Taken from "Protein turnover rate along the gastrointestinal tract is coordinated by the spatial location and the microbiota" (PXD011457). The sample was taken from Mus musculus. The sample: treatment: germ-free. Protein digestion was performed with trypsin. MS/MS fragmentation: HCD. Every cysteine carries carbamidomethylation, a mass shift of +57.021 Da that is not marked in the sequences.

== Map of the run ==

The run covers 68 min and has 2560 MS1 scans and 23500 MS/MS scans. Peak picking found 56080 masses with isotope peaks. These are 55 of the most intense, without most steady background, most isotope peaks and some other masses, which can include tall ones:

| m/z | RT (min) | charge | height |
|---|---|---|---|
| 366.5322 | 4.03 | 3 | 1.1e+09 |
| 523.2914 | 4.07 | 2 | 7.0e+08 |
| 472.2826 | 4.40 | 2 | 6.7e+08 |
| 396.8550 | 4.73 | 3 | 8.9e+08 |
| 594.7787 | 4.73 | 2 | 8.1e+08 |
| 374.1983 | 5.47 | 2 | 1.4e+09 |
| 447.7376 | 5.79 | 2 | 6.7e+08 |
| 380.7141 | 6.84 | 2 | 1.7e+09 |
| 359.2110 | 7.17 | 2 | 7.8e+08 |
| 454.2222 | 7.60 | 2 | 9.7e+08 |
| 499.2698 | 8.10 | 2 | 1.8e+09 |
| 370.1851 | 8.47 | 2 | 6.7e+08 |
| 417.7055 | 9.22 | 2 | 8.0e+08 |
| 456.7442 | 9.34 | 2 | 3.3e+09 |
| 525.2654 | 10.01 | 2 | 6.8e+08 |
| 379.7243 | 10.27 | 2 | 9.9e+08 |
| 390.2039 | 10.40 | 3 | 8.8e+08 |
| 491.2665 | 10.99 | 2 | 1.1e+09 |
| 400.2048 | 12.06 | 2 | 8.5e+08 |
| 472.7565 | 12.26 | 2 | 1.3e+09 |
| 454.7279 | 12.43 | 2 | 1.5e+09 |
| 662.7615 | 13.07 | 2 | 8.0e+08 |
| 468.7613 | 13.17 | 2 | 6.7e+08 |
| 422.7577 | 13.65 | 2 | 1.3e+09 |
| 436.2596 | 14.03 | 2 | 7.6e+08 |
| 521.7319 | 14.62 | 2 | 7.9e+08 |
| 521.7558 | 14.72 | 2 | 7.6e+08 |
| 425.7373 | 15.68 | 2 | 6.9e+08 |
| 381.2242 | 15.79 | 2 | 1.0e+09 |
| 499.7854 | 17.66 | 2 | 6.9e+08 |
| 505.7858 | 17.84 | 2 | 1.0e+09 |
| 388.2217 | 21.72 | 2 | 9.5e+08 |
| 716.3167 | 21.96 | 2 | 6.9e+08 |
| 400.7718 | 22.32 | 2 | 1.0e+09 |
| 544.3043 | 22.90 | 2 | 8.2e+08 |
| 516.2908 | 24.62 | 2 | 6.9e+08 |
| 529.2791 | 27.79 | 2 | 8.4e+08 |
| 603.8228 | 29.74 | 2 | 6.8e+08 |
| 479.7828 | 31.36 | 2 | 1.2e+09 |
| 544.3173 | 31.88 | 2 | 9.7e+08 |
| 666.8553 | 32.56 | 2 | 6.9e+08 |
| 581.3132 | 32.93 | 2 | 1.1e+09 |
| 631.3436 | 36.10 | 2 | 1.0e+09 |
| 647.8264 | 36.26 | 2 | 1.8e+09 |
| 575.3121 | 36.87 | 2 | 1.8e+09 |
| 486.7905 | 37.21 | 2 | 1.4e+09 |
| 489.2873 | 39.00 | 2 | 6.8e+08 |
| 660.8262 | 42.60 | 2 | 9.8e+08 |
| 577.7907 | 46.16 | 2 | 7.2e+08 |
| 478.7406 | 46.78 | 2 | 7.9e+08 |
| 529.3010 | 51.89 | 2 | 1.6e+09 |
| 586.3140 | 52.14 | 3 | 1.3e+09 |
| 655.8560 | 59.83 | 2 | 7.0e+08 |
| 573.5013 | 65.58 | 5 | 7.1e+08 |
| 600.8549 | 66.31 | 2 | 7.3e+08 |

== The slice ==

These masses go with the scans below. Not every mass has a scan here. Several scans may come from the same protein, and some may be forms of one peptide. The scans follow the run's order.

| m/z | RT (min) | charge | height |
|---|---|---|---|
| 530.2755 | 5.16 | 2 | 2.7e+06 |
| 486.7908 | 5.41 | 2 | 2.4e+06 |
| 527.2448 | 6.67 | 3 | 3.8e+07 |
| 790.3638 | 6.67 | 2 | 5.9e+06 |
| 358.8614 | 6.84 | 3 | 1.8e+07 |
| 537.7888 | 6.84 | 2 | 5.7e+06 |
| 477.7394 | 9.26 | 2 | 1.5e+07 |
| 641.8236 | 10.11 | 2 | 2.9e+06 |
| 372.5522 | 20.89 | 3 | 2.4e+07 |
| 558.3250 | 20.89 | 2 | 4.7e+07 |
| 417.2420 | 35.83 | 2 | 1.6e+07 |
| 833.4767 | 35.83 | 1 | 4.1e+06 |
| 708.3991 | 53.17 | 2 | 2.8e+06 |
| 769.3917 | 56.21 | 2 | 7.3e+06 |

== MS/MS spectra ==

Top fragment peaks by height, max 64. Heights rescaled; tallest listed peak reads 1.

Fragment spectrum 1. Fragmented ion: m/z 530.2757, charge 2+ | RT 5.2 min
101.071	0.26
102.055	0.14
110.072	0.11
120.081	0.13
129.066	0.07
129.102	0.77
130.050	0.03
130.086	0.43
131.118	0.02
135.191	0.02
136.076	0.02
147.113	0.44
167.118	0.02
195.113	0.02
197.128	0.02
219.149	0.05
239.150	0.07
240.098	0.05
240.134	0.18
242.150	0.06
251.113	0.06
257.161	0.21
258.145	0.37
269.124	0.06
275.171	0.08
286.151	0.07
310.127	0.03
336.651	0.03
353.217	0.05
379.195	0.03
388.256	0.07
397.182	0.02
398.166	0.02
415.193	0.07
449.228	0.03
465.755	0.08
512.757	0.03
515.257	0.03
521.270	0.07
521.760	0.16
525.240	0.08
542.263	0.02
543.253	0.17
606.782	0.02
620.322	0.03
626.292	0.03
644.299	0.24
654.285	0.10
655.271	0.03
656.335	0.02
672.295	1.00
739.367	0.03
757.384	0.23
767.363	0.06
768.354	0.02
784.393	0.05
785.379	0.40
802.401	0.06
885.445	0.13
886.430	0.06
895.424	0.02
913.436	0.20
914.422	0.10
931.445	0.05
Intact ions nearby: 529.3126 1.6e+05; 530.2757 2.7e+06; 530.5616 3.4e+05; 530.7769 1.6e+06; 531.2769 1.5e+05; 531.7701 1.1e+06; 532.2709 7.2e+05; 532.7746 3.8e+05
Peak annotations:
147.113  y1
275.171  y2
388.256  y3
465.755  y7(2+)
286.151  b2
415.193  b3
543.253  b4
672.295  b5
336.651  b5(2+)
785.379  b6
913.436  b7
129.102  y1-18
130.086  y1-17
257.161  y2-18
258.145  y2-17
269.124  b2-17
397.182  b3-18
398.166  b3-17
525.240  b4-18
654.285  b5-18
655.271  b5-17
767.363  b6-18
768.354  b6-17
895.424  b7-18
102.055  a1
515.257  a4
644.299  a5
757.384  a6
885.445  a7
521.270  precursor-18(2+)
521.760  precursor-17(2+)
242.150  LQ internal
101.071  imm Q
Potential peptides:
1. EREQELQK	99%
From: Spectrin alpha chain, erythrocytic 1 (Spta1, P08032)

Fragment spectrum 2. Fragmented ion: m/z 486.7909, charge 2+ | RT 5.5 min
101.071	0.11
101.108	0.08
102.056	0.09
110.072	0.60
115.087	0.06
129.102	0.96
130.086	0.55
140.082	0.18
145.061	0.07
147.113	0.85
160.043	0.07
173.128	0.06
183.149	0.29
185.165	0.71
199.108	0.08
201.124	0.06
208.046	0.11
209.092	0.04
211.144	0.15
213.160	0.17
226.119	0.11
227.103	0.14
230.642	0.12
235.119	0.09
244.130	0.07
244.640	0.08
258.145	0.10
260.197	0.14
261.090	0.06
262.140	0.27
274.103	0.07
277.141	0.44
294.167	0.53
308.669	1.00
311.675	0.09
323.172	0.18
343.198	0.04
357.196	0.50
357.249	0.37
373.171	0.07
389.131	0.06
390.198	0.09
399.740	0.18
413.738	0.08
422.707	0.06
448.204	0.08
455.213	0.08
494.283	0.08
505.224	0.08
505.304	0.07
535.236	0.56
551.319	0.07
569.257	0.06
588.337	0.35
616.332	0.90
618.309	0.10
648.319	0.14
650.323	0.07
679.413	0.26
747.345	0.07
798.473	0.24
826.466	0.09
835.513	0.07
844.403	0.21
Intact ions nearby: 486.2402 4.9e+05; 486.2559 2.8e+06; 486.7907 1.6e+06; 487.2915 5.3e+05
Peak annotations:
147.113  y1
260.197  y2
357.249  y3
679.413  y6
835.513  y7
294.167  b2
244.640  b4(2+)
616.332  b5
308.669  b5(2+)
357.196  b6(2+)
826.466  b7
413.738  b7(2+)
129.102  y1-18
130.086  y1-17
277.141  b2-17
588.337  a5
798.473  a7
183.149  PL-28 internal
211.144  PL internal
226.119  PQ internal
323.172  PPQ internal
101.071  imm Q
101.108  imm K
110.072  imm H
Potential peptides:
1. HRPPQPLK	99%
From: Carbonic anhydrase 1 (Ca1, P13634) (or a close relative)

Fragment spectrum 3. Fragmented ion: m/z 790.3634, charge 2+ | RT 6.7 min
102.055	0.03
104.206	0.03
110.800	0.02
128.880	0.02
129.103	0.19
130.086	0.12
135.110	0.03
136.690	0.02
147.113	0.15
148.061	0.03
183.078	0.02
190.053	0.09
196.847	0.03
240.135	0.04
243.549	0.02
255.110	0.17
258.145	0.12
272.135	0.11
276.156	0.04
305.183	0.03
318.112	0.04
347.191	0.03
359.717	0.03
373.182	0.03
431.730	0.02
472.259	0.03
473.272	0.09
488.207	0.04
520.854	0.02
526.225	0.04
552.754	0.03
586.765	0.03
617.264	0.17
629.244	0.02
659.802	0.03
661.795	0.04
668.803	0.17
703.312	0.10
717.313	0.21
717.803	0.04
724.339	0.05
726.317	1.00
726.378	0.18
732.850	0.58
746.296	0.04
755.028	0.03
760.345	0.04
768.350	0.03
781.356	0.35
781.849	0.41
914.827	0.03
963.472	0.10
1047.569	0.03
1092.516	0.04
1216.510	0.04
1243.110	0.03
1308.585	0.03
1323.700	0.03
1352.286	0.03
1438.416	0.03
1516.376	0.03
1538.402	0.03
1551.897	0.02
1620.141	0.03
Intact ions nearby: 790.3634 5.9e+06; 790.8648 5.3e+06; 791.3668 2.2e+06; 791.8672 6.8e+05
Peak annotations:
147.113  y1
276.156  y2
347.191  y3
963.472  y8
1092.516  y9
1308.585  y11
732.850  y12(2+)
272.135  b2
488.207  b4
746.296  b6
552.754  b9(2+)
717.313  b12(2+)
129.103  y1-18
130.086  y1-17
258.145  y2-18
724.339  y12-17(2+)
255.110  b2-17
1216.510  b10-17
781.356  precursor-18(2+)
781.849  precursor-17(2+)
373.182  RSE internal
102.055  imm E
Potential peptides:
1. DRSEEERTTEAEK	99%
From: Moesin (Msn, P26041)

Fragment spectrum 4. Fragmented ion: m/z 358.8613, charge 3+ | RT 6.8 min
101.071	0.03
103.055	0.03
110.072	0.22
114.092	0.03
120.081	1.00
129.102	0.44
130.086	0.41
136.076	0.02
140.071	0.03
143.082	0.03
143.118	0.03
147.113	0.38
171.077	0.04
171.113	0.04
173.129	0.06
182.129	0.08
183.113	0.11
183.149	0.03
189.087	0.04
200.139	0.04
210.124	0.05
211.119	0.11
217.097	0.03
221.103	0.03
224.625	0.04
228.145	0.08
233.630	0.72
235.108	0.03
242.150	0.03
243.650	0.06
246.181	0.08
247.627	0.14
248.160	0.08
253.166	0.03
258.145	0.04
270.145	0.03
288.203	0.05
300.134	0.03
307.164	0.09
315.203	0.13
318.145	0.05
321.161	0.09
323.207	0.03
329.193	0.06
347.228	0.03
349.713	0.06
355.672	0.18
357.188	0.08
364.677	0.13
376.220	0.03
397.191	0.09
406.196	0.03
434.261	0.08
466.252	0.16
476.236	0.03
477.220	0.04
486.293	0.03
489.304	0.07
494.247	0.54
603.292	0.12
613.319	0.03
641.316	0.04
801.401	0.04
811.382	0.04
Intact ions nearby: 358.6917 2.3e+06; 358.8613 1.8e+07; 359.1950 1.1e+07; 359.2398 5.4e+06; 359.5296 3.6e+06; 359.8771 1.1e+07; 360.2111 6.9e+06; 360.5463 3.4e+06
Peak annotations:
147.113  y1
246.181  y2
347.228  y3
434.261  y4
228.145  b2
357.188  b3
494.247  b4
247.627  b4(2+)
641.316  b5
321.161  b5(2+)
364.677  b6(2+)
129.102  y1-18
130.086  y1-17
211.119  b2-17
476.236  b4-18
477.220  b4-17
355.672  b6-18(2+)
811.382  b7-18
406.196  b7-18(2+)
329.193  a3
466.252  a4
613.319  a5
171.077  ST-18 internal
189.087  ST internal
217.097  FS-18 internal
235.108  FS internal
110.072  imm H
120.081  imm F
Potential peptides:
1. AREHFSTVK	99%
From: Translin (Tsn, Q62348)

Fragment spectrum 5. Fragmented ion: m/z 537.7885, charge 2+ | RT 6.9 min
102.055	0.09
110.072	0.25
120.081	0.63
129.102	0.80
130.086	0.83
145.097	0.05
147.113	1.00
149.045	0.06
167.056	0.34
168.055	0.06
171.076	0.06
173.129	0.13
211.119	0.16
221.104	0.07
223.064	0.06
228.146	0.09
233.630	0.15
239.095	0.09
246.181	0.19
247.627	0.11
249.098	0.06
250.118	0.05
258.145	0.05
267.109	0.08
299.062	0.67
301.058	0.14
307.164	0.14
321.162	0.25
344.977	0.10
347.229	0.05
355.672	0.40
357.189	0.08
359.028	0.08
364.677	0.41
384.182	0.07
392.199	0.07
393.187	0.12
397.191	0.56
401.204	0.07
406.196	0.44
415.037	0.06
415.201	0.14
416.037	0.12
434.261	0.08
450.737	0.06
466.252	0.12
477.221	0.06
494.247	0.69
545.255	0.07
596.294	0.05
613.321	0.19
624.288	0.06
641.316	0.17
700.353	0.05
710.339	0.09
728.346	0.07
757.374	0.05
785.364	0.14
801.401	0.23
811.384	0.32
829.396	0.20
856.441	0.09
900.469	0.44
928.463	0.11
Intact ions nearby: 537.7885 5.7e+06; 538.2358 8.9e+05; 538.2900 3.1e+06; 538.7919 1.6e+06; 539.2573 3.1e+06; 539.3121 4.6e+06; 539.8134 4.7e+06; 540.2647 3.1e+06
The same neutral mass as scan 4, in a different charge state and at about the same time. The peaks in common include that scan's b4(2+), b5, b5(2+), b6(2+), y1, y2, y3 and y4.
Peak annotations:
147.113  y1
246.181  y2
347.229  y3
434.261  y4
228.146  b2
357.189  b3
494.247  b4
247.627  b4(2+)
641.316  b5
321.162  b5(2+)
728.346  b6
364.677  b6(2+)
829.396  b7
415.201  b7(2+)
928.463  b8
129.102  y1-18
130.086  y1-17
211.119  b2-17
477.221  b4-17
624.288  b5-17
710.339  b6-18
355.672  b6-18(2+)
811.384  b7-18
406.196  b7-18(2+)
466.252  a4
613.321  a5
700.353  a6
801.401  a7
900.469  a8
249.098  EH-18 internal
267.109  EH internal
102.055  imm E
110.072  imm H
120.081  imm F
Potential peptides:
1. AREHFSTVK	99%
From: Translin (Tsn, Q62348)

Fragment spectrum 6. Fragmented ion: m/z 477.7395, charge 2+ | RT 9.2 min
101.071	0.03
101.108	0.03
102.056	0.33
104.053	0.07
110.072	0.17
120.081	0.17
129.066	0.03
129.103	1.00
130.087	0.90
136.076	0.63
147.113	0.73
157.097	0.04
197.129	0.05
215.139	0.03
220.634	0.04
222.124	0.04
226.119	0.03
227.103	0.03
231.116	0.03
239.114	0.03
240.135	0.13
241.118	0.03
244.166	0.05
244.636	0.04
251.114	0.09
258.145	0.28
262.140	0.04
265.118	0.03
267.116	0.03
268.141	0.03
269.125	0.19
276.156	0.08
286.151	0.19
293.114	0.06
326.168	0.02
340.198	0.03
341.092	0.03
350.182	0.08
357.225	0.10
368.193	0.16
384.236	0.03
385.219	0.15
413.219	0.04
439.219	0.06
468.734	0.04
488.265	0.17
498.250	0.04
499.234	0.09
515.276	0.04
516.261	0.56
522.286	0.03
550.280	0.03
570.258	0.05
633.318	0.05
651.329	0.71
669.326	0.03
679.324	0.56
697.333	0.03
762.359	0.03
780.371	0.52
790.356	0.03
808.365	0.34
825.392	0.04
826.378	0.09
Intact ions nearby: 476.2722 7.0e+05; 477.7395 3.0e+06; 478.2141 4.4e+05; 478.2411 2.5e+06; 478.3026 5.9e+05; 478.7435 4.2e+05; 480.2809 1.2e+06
Peak annotations:
147.113  y1
276.156  y2
439.219  y3
570.258  y4
669.326  y5
413.219  y6(2+)
286.151  b2
385.219  b3
516.261  b4
679.324  b5
808.365  b6
129.103  y1-18
130.087  y1-17
258.145  y2-18
268.141  b2-18
269.125  b2-17
368.193  b3-17
498.250  b4-18
499.234  b4-17
790.356  b6-18
102.056  a1
357.225  a3
488.265  a4
651.329  a5
780.371  a6
468.734  precursor-18(2+)
231.116  VM internal
265.118  YE-28 internal
293.114  YE internal
550.280  RVMY internal
101.108  imm K
104.053  imm M
136.076  imm Y
Potential peptides:
1. ERVMYEK	99%
From: Tubulin-specific chaperone A (Tbca, P48428)

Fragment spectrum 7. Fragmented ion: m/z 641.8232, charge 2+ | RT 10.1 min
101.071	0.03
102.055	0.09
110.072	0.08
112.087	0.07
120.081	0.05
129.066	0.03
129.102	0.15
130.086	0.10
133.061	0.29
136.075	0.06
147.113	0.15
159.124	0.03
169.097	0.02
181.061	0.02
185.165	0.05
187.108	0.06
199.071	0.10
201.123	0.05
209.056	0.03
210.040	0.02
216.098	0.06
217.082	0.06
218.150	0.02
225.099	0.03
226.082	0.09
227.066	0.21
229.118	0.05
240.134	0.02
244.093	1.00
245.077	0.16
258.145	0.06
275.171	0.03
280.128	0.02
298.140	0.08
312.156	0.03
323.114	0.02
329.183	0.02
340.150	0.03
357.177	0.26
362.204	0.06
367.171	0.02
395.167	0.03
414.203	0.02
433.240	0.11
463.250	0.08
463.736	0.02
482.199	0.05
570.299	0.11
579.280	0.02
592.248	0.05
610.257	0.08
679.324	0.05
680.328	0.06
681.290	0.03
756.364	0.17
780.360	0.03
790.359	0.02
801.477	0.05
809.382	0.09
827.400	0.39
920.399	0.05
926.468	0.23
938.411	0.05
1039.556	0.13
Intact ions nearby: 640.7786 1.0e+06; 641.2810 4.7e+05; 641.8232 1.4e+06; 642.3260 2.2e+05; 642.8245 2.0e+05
Peak annotations:
147.113  y1
218.150  y2
433.240  y4
570.299  y5
756.364  y7
827.400  y8
414.203  y8(2+)
926.468  y9
463.736  y9(2+)
1039.556  y10
244.093  b2
357.177  b3
129.102  y1-18
130.086  y1-17
201.123  y2-17
809.382  y8-18
226.082  b2-18
227.066  b2-17
340.150  b3-17
216.098  a2
329.183  a3
129.066  AG internal
225.099  HS internal
395.167  AGEH internal
482.199  EHSQ internal
101.071  imm Q
102.055  imm E
110.072  imm H
Potential peptides:
1. DQLVAGEHSQAK	99%
From: Spectrin alpha chain, erythrocytic 1 (Spta1, P08032)

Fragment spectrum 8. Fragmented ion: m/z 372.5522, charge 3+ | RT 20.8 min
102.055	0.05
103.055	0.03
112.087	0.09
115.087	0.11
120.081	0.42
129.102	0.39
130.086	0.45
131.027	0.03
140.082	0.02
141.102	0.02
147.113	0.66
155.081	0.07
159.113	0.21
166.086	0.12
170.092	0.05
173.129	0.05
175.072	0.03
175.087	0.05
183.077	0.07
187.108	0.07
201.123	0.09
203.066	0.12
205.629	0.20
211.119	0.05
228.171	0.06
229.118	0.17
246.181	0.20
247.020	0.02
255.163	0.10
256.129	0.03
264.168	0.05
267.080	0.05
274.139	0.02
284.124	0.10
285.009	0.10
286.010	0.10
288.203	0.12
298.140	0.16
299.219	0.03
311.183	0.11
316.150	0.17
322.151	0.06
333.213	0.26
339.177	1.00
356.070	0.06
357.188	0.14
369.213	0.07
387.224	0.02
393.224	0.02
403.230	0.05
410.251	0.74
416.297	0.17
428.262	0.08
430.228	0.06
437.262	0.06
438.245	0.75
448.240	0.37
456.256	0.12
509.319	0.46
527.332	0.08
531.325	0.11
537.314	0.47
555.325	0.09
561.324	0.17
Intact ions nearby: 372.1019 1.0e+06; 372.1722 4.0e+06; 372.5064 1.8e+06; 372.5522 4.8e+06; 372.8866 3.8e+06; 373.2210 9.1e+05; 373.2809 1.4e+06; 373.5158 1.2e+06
Peak annotations:
147.113  y1
246.181  y2
333.213  y3
448.240  y4
561.324  y5
357.188  b3
456.256  b4
555.325  b5
129.102  y1-18
130.086  y1-17
228.171  y2-18
430.228  y4-18
183.077  b2-18
339.177  b3-18
170.092  b3-18(2+)
438.245  b4-18
537.314  b5-18
102.055  a1
428.262  a4
527.332  a5
159.113  SV-28 internal
175.072  DS-28 internal
187.108  SV internal
201.123  LD-28 internal
203.066  DS internal
229.118  LD internal
298.140  LDS-18 internal
316.150  LDS internal
112.087  imm R-17
Potential peptides:
1. EARVVLDSVK	99%
From: Tubulin-specific chaperone A (Tbca, P48428)

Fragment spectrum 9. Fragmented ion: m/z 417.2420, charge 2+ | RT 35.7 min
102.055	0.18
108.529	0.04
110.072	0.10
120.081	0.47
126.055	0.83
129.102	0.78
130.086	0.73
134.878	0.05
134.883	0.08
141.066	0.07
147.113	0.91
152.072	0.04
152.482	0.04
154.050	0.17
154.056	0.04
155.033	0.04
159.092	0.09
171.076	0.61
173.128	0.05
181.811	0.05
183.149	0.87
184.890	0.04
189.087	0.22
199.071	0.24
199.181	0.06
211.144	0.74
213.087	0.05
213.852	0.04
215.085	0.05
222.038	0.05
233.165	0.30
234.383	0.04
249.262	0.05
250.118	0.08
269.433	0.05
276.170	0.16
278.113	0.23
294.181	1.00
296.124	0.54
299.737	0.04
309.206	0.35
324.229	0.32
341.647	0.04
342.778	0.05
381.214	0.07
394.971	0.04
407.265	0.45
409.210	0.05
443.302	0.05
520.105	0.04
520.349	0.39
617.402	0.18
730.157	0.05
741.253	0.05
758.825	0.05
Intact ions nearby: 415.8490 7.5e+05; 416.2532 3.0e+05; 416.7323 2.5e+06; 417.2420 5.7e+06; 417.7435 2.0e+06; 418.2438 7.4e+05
Peak annotations:
147.113  y1
294.181  y2
407.265  y3
520.349  y4
617.402  y5
309.206  y5(2+)
129.102  y1-18
130.086  y1-17
276.170  y2-18
199.071  b2-18
296.124  b3-18
409.210  b4-18
102.055  a1
189.087  a2
183.149  PL-28 internal
211.144  PL internal
324.229  PLL internal
120.081  imm F
Potential peptides:
1. ESPLLFK	95%
From: Moesin (Msn, P26041)

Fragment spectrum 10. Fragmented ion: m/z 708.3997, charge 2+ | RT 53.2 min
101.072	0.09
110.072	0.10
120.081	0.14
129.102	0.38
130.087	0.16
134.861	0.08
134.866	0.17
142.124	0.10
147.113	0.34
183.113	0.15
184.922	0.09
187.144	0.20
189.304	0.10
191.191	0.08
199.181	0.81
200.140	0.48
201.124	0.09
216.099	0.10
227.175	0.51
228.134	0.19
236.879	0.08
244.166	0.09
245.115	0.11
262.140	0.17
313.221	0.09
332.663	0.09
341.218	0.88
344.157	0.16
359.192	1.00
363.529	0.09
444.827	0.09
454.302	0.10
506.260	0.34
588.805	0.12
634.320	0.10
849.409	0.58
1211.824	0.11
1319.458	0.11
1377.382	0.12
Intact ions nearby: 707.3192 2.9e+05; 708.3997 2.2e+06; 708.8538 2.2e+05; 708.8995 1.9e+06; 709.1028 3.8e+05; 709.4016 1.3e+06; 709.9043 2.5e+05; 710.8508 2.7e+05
Peak annotations:
147.113  y1
262.140  y2
359.192  y3
506.260  y4
634.320  y5
849.409  y7
227.175  b2
341.218  b3
454.302  b4
129.102  y1-18
130.087  y1-17
245.115  y2-17
199.181  a2
313.221  a3
183.113  IS-18 internal
200.140  LN-28 internal
201.124  IS internal
216.099  SQ internal
228.134  LN internal
344.157  SQQ internal
101.072  imm Q
120.081  imm F
Potential peptides:
1. ILNLISQQFPDK	99%
From: Baculoviral IAP repeat-containing protein 1a (Naip1, Q9QWK5)

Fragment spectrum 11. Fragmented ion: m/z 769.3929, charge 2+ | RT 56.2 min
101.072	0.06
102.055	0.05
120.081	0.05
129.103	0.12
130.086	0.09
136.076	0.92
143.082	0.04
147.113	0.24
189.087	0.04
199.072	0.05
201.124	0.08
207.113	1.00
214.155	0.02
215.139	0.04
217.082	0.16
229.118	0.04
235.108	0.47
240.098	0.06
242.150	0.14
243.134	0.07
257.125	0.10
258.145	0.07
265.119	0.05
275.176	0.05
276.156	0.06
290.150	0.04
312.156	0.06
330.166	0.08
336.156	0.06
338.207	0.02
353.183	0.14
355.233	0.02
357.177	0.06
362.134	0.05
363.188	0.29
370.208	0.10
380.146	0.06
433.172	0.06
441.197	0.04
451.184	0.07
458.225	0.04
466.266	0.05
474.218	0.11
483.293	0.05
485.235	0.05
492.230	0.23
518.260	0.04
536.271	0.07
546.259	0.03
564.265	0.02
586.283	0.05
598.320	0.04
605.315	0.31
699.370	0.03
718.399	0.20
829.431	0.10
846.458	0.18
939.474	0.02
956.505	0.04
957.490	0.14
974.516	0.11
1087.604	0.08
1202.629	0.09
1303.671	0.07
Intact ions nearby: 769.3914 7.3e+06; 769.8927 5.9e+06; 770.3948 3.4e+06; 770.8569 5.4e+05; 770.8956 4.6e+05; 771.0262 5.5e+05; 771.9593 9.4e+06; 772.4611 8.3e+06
Peak annotations:
147.113  y1
276.156  y2
363.188  y3
492.230  y4
605.315  y5
718.399  y6
846.458  y7
974.516  y8
1087.604  y9
1202.629  y10
1303.671  y11
235.108  b2
336.156  b3
451.184  b4
564.265  b5
129.103  y1-18
130.086  y1-17
258.145  y2-18
474.218  y4-18
829.431  y7-17
956.505  y8-18
957.490  y8-17
433.172  b4-18
546.259  b5-18
207.113  a2
536.271  a5
189.087  TD-28 internal
199.072  TD-18 internal
201.124  DL-28 internal
214.155  LQ-28 internal
215.139  LE-28 internal
217.082  TD internal
229.118  DL internal
242.150  LQ internal
243.134  LE internal
257.125  QQ internal
265.119  YT internal
312.156  TDL-18 internal
330.166  TDL internal
355.233  QIL internal
357.177  DLQ internal
362.134  YTD-18 internal
370.208  LQQ internal
380.146  YTD internal
458.225  TDLQ internal
483.293  LQQI internal
485.235  DLQQ internal
101.072  imm Q
102.055  imm E
136.076  imm Y
Potential peptides:
1. AYTDLQQILESEK	99%
From: Tubulin-specific chaperone A (Tbca, P48428)

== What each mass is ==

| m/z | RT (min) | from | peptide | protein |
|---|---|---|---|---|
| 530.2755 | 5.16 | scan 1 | EREQELQK | Spta1 |
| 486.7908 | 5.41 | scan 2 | HRPPQPLK | Ca1 (or a close relative) |
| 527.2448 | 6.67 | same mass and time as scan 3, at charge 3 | DRSEEERTTEAEK | Msn |
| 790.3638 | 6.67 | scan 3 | DRSEEERTTEAEK | Msn |
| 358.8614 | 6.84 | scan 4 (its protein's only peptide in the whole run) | AREHFSTVK | Tsn (rests on one peptide) |
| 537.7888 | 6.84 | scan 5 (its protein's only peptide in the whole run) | AREHFSTVK | Tsn (rests on one peptide) |
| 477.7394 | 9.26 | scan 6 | ERVMYEK | Tbca |
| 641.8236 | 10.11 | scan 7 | DQLVAGEHSQAK | Spta1 |
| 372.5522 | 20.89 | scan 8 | EARVVLDSVK | Tbca |
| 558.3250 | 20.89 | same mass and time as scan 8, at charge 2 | EARVVLDSVK | Tbca |
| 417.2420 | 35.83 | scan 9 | ESPLLFK | Msn |
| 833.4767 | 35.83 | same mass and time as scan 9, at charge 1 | ESPLLFK | Msn |
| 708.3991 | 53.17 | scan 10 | ILNLISQQFPDK | Naip1 |
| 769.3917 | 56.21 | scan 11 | AYTDLQQILESEK | Tbca |

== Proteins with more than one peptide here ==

- Scans 1 and 7: 2 peptides of Spectrin alpha chain, erythrocytic 1 (Spta1, P08032). These scans cover residues 1989-2000 and 2136-2143 of its 2415 residues.
- Scans 3 and 9: 2 peptides of Moesin (Msn, P26041). These scans cover residues 73-79 and 502-514 of its 577 residues.
- Scans 6, 8 and 11: 3 peptides of Tubulin-specific chaperone A (Tbca, P48428). These scans cover residues 22-28, 74-86 and 96-105 of its 108 residues.